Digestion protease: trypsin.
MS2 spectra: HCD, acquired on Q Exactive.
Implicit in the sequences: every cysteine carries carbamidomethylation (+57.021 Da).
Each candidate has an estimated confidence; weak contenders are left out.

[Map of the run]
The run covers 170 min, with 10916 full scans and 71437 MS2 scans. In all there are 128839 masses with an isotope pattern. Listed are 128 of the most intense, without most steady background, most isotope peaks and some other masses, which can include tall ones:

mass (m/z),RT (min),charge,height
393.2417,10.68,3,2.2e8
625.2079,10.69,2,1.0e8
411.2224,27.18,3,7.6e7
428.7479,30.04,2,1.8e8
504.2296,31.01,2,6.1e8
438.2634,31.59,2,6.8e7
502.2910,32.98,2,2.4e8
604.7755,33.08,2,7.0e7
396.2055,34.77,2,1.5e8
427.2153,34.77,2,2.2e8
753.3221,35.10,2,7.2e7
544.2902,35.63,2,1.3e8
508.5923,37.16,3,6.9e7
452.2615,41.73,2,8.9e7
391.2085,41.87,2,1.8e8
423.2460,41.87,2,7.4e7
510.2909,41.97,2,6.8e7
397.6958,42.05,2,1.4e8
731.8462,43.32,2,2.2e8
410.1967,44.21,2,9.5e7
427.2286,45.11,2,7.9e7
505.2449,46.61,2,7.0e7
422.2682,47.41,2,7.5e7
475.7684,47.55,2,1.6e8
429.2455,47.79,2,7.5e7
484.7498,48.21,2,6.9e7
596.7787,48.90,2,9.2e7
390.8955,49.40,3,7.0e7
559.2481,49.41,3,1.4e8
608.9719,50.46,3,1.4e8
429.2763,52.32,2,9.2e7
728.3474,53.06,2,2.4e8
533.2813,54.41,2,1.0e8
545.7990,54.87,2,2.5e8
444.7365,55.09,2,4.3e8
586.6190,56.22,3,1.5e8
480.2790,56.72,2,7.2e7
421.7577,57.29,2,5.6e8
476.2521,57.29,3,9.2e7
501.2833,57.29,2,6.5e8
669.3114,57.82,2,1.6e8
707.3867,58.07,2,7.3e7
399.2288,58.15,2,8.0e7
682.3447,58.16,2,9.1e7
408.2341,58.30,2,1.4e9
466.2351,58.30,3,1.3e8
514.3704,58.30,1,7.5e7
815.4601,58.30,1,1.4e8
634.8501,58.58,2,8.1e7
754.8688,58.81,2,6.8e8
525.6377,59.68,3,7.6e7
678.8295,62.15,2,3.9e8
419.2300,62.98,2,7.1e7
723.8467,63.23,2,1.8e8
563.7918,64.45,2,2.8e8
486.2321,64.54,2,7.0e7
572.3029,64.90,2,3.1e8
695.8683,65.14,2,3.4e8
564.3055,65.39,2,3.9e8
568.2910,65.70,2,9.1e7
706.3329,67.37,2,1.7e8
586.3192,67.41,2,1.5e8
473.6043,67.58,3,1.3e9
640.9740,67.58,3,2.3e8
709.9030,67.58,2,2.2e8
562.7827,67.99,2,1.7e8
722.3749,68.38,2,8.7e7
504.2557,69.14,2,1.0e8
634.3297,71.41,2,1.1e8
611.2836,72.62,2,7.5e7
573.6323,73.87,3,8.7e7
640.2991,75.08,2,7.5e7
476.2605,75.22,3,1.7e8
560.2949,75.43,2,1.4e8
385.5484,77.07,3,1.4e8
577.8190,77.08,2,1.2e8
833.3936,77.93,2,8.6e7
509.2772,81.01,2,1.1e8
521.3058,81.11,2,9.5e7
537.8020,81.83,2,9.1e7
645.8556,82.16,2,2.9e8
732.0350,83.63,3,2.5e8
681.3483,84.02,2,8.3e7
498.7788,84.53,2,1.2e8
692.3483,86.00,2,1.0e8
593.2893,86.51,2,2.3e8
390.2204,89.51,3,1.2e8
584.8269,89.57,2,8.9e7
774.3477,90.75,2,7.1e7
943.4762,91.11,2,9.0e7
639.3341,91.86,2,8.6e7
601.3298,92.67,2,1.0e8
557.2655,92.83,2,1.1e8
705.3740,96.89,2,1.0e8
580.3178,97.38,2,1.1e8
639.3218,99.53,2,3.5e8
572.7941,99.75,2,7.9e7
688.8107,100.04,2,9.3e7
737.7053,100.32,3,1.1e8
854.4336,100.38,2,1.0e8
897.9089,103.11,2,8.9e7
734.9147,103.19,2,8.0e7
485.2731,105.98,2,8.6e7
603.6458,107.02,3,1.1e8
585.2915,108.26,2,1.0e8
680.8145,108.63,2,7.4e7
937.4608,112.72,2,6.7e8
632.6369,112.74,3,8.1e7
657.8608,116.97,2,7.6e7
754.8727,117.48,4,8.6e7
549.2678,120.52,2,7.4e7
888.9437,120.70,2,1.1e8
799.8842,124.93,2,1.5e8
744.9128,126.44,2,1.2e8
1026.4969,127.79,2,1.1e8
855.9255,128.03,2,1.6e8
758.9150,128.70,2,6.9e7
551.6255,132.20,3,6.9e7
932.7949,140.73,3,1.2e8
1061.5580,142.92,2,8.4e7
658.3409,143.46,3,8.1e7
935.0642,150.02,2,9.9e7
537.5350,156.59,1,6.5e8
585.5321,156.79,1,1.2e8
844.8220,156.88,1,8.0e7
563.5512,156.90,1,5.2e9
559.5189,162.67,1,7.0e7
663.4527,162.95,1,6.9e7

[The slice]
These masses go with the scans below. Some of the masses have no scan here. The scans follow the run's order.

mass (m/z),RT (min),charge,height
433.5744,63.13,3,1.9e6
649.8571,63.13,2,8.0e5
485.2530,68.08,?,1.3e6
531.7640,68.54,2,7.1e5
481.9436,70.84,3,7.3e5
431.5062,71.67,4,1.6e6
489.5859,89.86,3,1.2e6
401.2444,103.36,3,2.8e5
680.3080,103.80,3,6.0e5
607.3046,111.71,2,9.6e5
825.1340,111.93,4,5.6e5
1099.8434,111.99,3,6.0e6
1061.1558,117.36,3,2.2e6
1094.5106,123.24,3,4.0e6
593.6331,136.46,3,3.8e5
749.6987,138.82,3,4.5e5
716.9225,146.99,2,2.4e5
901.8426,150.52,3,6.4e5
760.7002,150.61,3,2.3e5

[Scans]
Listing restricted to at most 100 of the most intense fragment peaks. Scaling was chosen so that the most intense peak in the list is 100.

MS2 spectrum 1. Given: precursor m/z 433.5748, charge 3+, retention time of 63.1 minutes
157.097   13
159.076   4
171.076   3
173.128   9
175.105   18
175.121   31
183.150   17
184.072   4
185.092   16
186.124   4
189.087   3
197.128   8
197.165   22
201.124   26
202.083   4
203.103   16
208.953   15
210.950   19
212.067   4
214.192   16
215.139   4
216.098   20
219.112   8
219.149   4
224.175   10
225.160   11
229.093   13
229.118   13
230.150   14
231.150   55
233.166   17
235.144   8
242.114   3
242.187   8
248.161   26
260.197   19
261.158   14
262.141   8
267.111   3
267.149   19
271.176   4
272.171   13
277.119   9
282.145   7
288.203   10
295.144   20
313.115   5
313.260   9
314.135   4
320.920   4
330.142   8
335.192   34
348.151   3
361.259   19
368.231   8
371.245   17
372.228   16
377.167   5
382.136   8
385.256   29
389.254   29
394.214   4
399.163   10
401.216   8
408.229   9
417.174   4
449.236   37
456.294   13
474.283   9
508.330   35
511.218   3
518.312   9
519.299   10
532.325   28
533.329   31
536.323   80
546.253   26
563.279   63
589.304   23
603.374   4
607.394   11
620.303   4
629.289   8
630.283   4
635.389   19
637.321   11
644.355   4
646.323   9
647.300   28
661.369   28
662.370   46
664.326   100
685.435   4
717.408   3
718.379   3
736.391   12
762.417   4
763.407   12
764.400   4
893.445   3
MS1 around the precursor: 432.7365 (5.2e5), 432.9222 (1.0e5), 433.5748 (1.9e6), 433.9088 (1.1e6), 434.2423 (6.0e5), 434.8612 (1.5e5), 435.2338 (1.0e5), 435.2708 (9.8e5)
Proposed sequence: KIFFVTNNSTK
Match confidence: very strong
Marked peaks:
y(2)	248.161
y(3)	335.192
y(4)	449.236
y(5)	563.279
y(5)²⁺	282.145
y(6)	664.326
b(2)	242.187
b(3)	389.254
b(4)	536.323
b(5)	635.389
y(2)-H2O	230.150
y(5)-NH3	546.253
y(6)-H2O	646.323
y(6)-NH3	647.300
y(8)-NH3	893.445
b(2)-H2O	224.175
b(2)-NH3	225.160
b(3)-H2O	371.245
b(3)-NH3	372.228
b(3)-H2O²⁺	186.124
b(4)-H2O	518.312
b(4)-NH3	519.299
a(2)	214.192
a(3)	361.259
a(4)	508.330
a(5)	607.394
int(ST-H2O)	171.076
int(VT-CO)	173.128
int(NS-H2O)	184.072
int(ST)	189.087
int(VT)	201.124
int(NS)	202.083
int(TN)	216.098
int(NN)	229.093
int(IF-CO)	233.166
int(IF)	261.158
int(FF-CO)	267.149
int(FF)	295.144
int(TNN)	330.142
int(FFV)	394.214
int(IFF)	408.229
int(TNNS)	417.174

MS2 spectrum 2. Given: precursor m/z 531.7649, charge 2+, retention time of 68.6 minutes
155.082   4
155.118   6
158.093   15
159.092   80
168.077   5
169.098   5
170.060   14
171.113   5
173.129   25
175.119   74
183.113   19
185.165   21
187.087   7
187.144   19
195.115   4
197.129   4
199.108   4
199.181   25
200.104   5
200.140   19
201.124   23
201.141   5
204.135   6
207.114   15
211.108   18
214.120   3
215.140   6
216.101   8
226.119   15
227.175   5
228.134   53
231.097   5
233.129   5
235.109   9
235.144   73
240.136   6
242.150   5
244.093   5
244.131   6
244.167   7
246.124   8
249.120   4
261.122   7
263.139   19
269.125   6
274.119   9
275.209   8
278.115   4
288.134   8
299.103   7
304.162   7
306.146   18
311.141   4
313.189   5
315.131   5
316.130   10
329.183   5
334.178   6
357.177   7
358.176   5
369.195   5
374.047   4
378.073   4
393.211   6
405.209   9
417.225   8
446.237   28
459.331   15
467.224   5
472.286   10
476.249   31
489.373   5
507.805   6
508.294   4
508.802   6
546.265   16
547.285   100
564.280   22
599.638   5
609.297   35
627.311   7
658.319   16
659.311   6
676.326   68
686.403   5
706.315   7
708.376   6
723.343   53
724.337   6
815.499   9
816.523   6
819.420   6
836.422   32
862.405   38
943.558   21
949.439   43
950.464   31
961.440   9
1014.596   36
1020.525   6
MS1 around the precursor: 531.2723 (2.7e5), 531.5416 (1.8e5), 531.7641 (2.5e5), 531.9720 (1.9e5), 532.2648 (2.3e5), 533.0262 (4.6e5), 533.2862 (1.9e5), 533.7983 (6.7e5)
Proposed sequence: LSWEAATER
Match confidence: very strong
Marked peaks:
y(1)	175.119
y(2)	304.162
y(3)	405.209
y(4)	476.249
y(5)	547.285
y(6)	676.326
y(7)	862.405
y(8)	949.439
b(2)	201.124
b(6)	658.319
y(1)-NH3	158.093
b(2)-H2O	183.113
b(3)-H2O	369.195
a(2)	173.129
int(AAT-H2O)	226.119
int(AAT)	244.131
immonium W	159.092

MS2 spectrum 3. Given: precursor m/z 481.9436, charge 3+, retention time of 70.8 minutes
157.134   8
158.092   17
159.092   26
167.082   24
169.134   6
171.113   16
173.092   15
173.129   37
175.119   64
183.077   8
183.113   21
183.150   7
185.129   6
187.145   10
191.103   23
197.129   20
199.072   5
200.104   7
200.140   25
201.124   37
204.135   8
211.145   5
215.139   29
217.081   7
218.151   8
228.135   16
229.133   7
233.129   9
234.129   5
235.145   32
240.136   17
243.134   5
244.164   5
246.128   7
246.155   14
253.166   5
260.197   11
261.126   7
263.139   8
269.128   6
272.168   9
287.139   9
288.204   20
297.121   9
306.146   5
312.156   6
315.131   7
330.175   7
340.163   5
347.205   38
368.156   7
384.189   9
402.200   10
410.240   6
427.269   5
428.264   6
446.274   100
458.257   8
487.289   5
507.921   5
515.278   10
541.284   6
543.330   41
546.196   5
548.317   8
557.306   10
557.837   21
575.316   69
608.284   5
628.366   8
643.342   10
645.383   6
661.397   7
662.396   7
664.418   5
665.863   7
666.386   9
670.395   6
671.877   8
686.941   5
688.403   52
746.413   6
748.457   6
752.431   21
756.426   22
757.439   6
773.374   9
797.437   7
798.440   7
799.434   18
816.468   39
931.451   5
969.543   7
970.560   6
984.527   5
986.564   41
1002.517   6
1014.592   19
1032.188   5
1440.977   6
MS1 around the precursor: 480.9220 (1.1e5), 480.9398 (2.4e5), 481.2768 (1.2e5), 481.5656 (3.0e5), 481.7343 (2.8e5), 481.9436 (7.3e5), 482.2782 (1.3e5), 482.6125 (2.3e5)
Proposed sequence: ISEKGIQLEVTAR
Match confidence: very strong
Marked peaks:
y(1)	175.119
y(2)	246.155
y(3)	347.205
y(4)	446.274
y(5)	575.316
y(6)	688.403
y(7)	816.468
y(9)	986.564
y(10)²⁺	557.837
y(12)²⁺	665.863
b(2)	201.124
b(4)	458.257
b(5)	515.278
b(6)	628.366
b(7)	756.426
y(1)-NH3	158.092
y(2)-NH3	229.133
y(3)-NH3	330.175
y(4)-H2O	428.264
y(5)-H2O	557.306
y(6)-H2O	670.395
y(7)-H2O	798.440
y(7)-NH3	799.434
y(9)-NH3	969.543
b(2)-H2O	183.113
b(3)-H2O	312.156
a(2)	173.129
a(5)	487.289
int(GI)	171.113
int(TA)	173.092
int(SE-H2O)	199.072
int(LE-CO)	215.139
int(SE)	217.081
int(LE)	243.134
int(SEKG)	402.200
int(KGIQ)	427.269

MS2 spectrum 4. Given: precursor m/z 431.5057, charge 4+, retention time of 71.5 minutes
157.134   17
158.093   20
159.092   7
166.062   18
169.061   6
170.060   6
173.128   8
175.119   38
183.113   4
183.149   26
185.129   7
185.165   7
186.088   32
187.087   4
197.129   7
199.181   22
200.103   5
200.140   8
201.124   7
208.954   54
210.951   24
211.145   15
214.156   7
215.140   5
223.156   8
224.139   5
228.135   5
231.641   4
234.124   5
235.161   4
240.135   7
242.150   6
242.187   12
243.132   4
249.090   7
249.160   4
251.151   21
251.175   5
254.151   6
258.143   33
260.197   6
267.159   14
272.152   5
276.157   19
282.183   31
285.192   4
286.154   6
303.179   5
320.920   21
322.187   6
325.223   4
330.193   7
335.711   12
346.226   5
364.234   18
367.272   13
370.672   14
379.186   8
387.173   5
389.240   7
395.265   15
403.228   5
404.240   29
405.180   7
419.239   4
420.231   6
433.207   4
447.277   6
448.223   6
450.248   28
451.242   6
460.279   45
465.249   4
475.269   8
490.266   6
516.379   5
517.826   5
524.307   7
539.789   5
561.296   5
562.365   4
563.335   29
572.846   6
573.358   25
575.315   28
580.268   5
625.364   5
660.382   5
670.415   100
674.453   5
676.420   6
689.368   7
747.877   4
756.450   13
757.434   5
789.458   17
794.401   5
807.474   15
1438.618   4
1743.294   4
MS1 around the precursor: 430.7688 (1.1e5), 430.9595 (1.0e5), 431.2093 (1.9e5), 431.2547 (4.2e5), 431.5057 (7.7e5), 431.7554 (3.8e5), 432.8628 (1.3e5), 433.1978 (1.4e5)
Proposed sequence: IKM[Oxidation]TAQLIHPIAIEK isolated at M+1
Match confidence: very strong
Marked peaks:
y(2)	276.157
y(3)	389.240
y(4)	460.279
y(5)	573.358
y(6)	670.415
y(6)²⁺	335.711
y(7)	807.474
y(7)²⁺	404.240
b(2)	242.187
b(4)	490.266
b(6)	689.368
y(2)-H2O	258.143
y(7)-H2O	789.458
y(10)-NH3²⁺	572.846
b(3)-CH4SO	325.223
b(5)-H2O²⁺	272.152
b(6)-CH4SO	625.364
int(PIA)	282.183
int(LIH)	364.234
int(PIAI)	395.265
int(HPIA)	419.239
int(KM[Oxidation]TA)	448.223
int(PIAIE)	524.307

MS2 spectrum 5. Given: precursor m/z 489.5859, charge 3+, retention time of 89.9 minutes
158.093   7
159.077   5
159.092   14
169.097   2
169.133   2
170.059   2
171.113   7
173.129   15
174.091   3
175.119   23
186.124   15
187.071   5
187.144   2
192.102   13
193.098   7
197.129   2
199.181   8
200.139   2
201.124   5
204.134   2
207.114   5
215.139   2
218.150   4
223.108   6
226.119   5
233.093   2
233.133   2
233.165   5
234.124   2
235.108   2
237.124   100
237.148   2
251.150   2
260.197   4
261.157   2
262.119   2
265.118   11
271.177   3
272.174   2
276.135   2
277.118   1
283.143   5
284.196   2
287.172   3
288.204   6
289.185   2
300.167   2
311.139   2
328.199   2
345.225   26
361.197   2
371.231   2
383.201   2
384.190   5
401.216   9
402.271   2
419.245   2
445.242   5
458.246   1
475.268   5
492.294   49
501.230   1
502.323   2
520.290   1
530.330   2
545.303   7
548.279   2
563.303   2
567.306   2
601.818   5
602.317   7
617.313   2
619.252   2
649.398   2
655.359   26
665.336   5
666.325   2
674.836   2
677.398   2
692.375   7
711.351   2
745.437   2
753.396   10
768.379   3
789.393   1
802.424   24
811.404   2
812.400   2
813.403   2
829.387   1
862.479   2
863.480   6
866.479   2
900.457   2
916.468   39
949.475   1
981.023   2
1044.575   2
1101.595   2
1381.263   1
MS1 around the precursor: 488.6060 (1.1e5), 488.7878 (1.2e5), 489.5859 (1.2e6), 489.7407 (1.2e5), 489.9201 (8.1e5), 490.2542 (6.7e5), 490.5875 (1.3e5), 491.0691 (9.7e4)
Proposed sequence: TYTGKNFYFGIR
Match confidence: very strong
Marked peaks:
y(1)	175.119
y(2)	288.204
y(3)	345.225
y(4)	492.294
y(5)	655.359
y(6)	802.424
y(7)	916.468
y(8)	1044.575
y(9)	1101.595
y(10)²⁺	601.818
b(2)	265.118
b(6)	665.336
b(7)	812.400
y(1)-NH3	158.093
y(2)-NH3	271.177
y(3)-NH3	328.199
y(4)-NH3	475.268
y(11)-NH3²⁺	674.836
a(2)	237.124
int(TG)	159.077
int(GI)	171.113
int(GK)	186.124
int(NF-CO)	234.124
int(NF)	262.119
int(FY-CO)	283.143
int(TGK)	287.172
int(GKN)	300.167
int(FY)	311.139
int(TGKN)	401.216
y(10)²⁺ isotope	602.317

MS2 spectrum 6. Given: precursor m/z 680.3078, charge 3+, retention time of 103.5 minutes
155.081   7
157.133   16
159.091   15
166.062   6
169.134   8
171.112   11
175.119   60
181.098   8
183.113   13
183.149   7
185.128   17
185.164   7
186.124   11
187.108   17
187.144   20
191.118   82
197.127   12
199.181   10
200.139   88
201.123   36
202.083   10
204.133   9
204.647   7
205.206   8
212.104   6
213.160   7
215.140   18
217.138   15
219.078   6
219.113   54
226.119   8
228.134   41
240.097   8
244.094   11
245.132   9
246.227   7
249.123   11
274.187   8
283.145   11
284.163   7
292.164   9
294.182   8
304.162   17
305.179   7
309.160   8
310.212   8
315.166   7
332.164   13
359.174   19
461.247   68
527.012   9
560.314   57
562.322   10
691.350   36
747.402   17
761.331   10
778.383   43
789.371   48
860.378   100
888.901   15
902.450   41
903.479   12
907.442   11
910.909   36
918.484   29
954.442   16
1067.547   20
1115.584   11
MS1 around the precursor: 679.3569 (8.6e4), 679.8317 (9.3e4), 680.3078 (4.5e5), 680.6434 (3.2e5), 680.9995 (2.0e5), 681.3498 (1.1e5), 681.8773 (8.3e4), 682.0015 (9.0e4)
Proposed sequence: AFTPTQAEETYSMVTANR, carrying a sodium ion in place of a proton (+21.982 Da) at an undetermined site
Match confidence: weak
Marked peaks:
y(1)	175.119
y(4)	461.247
y(5)	560.314
y(6)	691.350
y(7)	778.383
y(13)²⁺	761.331
y(15)²⁺	860.378
y(16)²⁺	910.909
b(2)	219.113
a(2)	191.118
a(3)	292.164
int(MVT)	332.164

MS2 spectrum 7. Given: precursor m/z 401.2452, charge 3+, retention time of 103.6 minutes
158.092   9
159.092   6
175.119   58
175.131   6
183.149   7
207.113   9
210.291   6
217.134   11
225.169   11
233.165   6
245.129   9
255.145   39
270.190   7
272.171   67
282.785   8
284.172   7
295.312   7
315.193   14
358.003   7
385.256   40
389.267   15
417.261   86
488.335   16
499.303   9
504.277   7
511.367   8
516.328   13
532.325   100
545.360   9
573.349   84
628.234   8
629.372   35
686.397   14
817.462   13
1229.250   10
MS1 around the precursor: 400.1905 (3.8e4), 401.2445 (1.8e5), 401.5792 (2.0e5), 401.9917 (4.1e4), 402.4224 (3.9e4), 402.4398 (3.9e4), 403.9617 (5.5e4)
Proposed sequence: RLFVGPFIPR
Match confidence: very strong
Marked peaks:
y(1)	175.119
y(2)	272.171
y(3)	385.256
y(4)	532.325
y(5)	629.372
y(5)²⁺	315.193
y(6)	686.397
b(2)	270.190
b(3)	417.261
b(4)	516.328
b(5)	573.349
b(7)	817.462
y(1)-NH3	158.092
y(2)-NH3	255.145
b(4)-NH3	499.303
a(3)	389.267
a(4)	488.335
int(PF-CO)	217.134
int(PF)	245.129

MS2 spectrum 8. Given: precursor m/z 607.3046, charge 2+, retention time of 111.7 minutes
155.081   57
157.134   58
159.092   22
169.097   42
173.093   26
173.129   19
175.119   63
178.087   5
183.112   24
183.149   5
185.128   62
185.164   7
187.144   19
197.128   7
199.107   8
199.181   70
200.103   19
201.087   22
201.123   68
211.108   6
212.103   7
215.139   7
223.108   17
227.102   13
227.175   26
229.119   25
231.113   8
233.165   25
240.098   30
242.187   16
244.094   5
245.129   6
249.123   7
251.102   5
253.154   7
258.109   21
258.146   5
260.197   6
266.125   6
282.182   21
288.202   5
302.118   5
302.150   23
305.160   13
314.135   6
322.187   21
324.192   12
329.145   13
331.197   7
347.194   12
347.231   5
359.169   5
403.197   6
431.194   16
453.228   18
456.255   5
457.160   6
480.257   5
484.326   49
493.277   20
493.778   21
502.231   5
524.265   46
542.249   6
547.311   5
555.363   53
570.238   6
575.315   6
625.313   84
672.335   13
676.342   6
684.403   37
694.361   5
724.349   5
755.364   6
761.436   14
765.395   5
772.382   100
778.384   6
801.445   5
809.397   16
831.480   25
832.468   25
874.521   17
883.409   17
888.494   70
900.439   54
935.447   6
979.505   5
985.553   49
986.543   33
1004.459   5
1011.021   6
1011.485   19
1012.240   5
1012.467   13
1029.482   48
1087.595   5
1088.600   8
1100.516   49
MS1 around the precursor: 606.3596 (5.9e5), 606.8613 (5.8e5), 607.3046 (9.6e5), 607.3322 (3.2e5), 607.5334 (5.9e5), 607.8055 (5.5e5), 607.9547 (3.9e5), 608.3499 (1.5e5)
Proposed sequence: none found

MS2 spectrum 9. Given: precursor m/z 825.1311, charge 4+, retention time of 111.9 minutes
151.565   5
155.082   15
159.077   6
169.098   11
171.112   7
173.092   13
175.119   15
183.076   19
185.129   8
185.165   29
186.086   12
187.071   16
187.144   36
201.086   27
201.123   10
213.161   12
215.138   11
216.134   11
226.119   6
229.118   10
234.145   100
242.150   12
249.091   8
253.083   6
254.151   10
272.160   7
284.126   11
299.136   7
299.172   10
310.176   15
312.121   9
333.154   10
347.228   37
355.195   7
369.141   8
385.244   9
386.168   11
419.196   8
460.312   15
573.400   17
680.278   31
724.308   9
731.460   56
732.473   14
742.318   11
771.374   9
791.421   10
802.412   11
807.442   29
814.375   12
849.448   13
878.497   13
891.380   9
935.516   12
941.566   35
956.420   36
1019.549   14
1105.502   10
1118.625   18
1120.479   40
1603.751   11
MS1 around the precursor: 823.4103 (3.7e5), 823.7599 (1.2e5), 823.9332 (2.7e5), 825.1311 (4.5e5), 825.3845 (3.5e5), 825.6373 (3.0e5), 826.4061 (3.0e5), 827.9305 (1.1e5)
Proposed sequence: EAESCDCLQGFQISHSLGGGTGAGM[Oxidation]GTLLISK
Match confidence: strong
Marked peaks:
y(2)	234.145
y(3)	347.228
y(4)	460.312
y(5)	573.400
y(7)	731.460
y(8)	878.497
y(9)	935.516
b(2)	201.086
y(2)-H2O	216.134
b(2)-H2O	183.076
b(3)-H2O	312.121
a(2)	173.092
int(GAG)	186.086
int(GTL-H2O)	254.151
int(GTL)	272.160
int(LQG)	299.172
int(QGF)	333.154
int(GTLL)	385.244
int(M[Oxidation]GTL)	419.196

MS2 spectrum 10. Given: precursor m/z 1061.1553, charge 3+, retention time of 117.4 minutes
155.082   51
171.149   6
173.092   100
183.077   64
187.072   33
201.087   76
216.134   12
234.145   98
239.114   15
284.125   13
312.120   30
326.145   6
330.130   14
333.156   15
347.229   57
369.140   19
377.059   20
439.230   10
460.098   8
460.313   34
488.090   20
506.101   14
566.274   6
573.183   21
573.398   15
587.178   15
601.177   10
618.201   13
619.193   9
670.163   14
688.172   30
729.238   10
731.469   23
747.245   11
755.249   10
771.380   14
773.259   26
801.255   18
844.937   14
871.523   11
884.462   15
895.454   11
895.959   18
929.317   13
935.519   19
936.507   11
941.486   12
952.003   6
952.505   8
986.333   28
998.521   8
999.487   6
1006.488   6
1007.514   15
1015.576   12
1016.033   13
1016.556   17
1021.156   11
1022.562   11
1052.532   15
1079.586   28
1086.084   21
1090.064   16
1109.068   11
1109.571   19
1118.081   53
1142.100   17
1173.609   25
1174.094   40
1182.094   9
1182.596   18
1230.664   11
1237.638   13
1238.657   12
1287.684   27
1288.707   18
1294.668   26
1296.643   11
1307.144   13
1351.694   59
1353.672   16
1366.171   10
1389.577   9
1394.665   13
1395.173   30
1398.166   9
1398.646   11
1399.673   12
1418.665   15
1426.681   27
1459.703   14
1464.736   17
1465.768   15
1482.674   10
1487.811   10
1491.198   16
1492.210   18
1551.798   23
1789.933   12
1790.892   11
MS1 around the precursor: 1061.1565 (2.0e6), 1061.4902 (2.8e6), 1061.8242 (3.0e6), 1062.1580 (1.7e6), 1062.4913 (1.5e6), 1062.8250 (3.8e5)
Proposed sequence: AENCDALQGFQVCHSLGGGTGSGM[Oxidation]GTLLISK
Match confidence: very strong
Marked peaks:
y(2)	234.145
y(3)	347.229
y(4)	460.313
y(5)	573.398
y(7)	731.469
y(9)	935.519
y(10)	1022.562
y(11)	1079.586
y(13)	1237.638
y(14)	1294.668
y(15)	1351.694
y(17)	1551.798
y(18)²⁺	844.937
y(26)²⁺	1296.643
y(29)²⁺	1491.198
b(2)	201.087
y(2)-H2O	216.134
y(9)-CH4SO	871.523
y(11)-CH4SO	1015.576
y(14)-CH4SO	1230.664
y(15)-CH4SO	1287.684
y(17)-CH4SO	1487.811
y(29)-NH3²⁺	1482.674
b(2)-H2O	183.077
a(2)	173.092
int(QGF)	333.156

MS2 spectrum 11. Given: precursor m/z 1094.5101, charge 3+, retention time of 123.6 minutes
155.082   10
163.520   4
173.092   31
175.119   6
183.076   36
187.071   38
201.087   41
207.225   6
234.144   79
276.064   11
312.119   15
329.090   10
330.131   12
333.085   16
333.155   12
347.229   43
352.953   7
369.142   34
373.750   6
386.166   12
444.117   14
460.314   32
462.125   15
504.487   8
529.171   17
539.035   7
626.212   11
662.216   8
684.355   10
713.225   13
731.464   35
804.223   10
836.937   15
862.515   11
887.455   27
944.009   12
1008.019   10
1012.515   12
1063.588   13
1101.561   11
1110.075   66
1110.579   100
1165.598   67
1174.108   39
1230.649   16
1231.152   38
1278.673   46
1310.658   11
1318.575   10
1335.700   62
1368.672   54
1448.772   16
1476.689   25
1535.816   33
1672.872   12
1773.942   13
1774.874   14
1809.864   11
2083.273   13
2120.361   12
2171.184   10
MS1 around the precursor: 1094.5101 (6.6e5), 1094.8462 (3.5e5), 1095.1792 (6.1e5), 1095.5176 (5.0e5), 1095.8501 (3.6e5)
Relative to scan 9, the neutral mass is about 15.99 Da lighter. Recurring here: scan 9's b(2), y(2), y(3), y(4) and y(7). Shifted by that mass: scan 9's y(8) to 862.515.
Proposed sequence: EAESCDCLQGFQISHSLGGGTGAGMGTLLISK
Match confidence: weak
Marked peaks:
y(2)	234.144
y(3)	347.229
y(4)	460.314
y(7)	731.464
y(8)	862.515
y(29)²⁺	1476.689
b(2)	201.087
b(3)	330.131
b(2)-H2O	183.076
b(3)-H2O	312.119
a(2)	173.092
int(QGF)	333.155

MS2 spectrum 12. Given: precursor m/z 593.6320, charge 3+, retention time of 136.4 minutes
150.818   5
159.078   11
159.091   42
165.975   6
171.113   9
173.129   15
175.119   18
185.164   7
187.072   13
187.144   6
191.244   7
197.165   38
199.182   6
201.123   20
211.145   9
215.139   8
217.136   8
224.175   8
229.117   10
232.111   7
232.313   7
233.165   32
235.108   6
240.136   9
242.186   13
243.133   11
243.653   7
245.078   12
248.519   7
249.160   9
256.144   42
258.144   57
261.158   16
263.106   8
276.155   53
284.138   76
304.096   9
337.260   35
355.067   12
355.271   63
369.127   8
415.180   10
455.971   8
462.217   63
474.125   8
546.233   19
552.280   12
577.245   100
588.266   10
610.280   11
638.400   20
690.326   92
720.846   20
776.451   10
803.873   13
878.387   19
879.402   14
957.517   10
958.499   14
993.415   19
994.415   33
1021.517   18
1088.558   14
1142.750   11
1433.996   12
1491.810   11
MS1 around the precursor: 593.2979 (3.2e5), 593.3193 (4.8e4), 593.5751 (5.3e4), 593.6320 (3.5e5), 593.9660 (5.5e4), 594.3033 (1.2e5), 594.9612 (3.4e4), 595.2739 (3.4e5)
Proposed sequence: KLLPWFDGMLDADEK isolated at M+1
Match confidence: very strong
Marked peaks:
y(2)	276.155
y(4)	462.217
y(5)	577.245
y(6)	690.326
y(8)	878.387
y(9)	993.415
b(2)	242.186
b(3)	355.271
b(5)	638.400
b(8)	957.517
b(9)	1088.558
y(2)-H2O	258.144
b(2)-H2O	224.175
b(3)-H2O	337.260
int(DA-CO)	159.078
int(DA)	187.072
int(LD-CO)	201.123
int(LP)	211.145
int(LD)	229.117
int(DE)	245.078
int(PW-CO)	256.144
int(PW)	284.138
int(DGM)	304.096
int(LDAD)	415.180
int(PWFD)	546.233
immonium W	159.091
y(9) isotope	994.415

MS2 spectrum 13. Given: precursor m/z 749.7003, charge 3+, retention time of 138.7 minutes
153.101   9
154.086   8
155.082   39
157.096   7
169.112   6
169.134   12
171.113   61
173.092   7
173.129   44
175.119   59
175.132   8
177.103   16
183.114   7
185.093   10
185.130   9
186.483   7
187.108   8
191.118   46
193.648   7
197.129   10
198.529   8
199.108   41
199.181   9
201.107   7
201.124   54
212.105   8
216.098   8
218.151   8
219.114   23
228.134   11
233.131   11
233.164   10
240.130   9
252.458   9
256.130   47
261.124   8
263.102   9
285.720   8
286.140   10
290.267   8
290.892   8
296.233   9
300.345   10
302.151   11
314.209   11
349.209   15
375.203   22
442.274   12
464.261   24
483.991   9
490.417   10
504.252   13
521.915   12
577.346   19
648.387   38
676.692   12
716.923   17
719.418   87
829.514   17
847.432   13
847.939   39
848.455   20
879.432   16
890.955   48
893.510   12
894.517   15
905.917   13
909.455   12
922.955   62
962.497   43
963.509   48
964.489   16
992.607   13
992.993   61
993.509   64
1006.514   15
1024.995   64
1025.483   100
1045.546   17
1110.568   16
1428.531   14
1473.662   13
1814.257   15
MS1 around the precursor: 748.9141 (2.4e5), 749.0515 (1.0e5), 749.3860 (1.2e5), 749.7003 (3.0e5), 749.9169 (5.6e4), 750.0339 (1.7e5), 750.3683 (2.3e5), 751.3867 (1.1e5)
Proposed sequence: unknown

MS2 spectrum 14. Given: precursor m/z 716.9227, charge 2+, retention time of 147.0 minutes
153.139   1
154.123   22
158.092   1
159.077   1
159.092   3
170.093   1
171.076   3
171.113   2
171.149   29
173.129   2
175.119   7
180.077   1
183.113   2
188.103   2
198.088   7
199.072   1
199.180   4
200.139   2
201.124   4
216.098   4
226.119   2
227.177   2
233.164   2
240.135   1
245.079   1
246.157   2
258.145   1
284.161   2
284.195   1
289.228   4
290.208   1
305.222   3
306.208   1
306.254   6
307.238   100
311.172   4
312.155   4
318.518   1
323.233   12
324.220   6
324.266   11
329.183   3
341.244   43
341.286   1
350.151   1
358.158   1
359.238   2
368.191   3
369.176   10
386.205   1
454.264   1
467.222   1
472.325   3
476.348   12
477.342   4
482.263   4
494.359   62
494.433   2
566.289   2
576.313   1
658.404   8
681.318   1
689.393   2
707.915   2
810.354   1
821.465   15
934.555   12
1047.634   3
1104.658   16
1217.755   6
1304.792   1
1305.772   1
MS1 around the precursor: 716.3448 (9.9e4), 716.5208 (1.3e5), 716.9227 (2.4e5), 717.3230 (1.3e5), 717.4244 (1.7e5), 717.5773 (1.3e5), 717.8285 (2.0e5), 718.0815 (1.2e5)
Proposed sequence: QSIGLLYWLLAR
Match confidence: strong
Marked peaks:
y(1)	175.119
y(2)	246.157
y(3)	359.238
y(4)	472.325
y(5)	658.404
y(6)	821.465
y(7)	934.555
y(8)	1047.634
y(9)	1104.658
y(10)	1217.755
y(11)	1304.792
b(2)	216.098
b(3)	329.183
b(4)	386.205
y(1)-NH3	158.092
b(2)-H2O	198.088
b(2)-NH3	199.072
b(3)-H2O	311.172
b(3)-NH3	312.155
b(4)-H2O	368.191
b(4)-NH3	369.176
b(5)-NH3	482.263
a(2)	188.103
precursor-H2O²⁺	707.915
int(SIG-H2O)	240.135
int(SIG)	258.145
int(IGL)	284.195
immonium W	159.092

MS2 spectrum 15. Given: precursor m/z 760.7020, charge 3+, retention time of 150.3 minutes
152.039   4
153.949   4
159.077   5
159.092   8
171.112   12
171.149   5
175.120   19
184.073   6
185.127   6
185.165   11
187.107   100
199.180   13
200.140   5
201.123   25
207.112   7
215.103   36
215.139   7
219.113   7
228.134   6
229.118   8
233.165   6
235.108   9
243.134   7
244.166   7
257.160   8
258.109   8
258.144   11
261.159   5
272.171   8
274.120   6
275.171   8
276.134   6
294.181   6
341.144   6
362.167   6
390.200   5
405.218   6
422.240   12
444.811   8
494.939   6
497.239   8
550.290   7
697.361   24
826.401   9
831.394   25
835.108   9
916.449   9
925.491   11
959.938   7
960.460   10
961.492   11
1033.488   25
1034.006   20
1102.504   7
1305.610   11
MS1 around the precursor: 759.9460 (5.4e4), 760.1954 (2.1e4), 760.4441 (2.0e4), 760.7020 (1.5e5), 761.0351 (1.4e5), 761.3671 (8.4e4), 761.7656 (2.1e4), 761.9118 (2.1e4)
Proposed sequence: DVFSGIGAEVTEQVEFGAFQK with a sodium ion in place of a proton (+21.982 Da) (unlocalised)
Match confidence: strong
Marked peaks:
y(2)	275.171
y(3)	422.240
y(5)	550.290
y(6)	697.361
y(7)	826.401
y(8)	925.491
y(11)	1305.610
y(15)²⁺	831.394
y(17)²⁺	916.449
y(19)²⁺	1033.488
b(2)	215.103
b(3)	362.167
y(2)-H2O	257.160
y(2)-NH3	258.144
y(3)-NH3	405.218
a(2)	187.107
int(GI)	171.112
int(QV-CO)	200.140
int(VT)	201.123
int(FS-CO)	207.112
int(AF)	219.113
int(QV)	228.134
int(EV)	229.118
int(FS)	235.108
int(GAE)	258.109
int(FQ)	276.134

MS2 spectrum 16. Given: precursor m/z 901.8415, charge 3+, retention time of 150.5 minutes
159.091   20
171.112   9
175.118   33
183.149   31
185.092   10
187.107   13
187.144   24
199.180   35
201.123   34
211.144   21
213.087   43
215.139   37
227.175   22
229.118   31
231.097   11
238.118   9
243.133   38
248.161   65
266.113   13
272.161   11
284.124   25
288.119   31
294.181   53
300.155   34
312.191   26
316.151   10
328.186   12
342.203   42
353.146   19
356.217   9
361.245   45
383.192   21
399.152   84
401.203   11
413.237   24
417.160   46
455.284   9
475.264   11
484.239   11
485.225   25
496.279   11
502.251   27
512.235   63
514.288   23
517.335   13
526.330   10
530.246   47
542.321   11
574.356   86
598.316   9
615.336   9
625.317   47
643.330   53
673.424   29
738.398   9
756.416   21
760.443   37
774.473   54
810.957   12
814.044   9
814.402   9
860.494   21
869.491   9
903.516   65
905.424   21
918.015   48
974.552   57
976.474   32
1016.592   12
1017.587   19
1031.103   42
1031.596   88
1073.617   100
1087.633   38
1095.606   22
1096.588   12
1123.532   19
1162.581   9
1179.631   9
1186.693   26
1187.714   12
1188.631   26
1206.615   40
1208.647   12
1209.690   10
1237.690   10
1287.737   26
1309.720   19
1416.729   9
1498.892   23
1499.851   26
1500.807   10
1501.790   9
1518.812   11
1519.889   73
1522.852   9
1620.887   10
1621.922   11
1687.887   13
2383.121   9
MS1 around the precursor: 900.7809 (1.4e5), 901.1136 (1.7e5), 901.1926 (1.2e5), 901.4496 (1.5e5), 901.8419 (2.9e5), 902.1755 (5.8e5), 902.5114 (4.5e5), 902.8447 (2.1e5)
Proposed sequence: unassigned

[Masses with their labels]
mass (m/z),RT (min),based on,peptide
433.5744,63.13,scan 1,KIFFVTNNSTK
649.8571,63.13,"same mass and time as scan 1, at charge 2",KIFFVTNNSTK
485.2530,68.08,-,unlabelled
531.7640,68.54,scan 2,LSWEAATER
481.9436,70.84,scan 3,ISEKGIQLEVTAR
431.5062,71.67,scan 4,IKM[Oxidation]TAQLIHPIAIEK isolated at M+1
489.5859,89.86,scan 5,TYTGKNFYFGIR
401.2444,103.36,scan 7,RLFVGPFIPR
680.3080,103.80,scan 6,AFTPTQAEETYSMVTANR + a sodium ion in place of a proton (+21.982 Da) (site open) (only a guess)
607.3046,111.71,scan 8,unlabelled
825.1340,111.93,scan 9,EAESCDCLQGFQISHSLGGGTGAGM[Oxidation]GTLLISK
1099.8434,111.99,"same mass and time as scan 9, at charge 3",EAESCDCLQGFQISHSLGGGTGAGM[Oxidation]GTLLISK
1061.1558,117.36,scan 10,AENCDALQGFQVCHSLGGGTGSGM[Oxidation]GTLLISK
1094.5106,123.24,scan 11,EAESCDCLQGFQISHSLGGGTGAGMGTLLISK (uncertain)
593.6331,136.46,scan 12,KLLPWFDGMLDADEK isolated at M+1
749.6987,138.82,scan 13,unlabelled
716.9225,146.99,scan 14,QSIGLLYWLLAR
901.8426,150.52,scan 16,unlabelled
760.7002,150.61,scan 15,"DVFSGIGAEVTEQVEFGAFQK and a sodium ion in place of a proton (+21.982 Da), position not fixed by the fragments"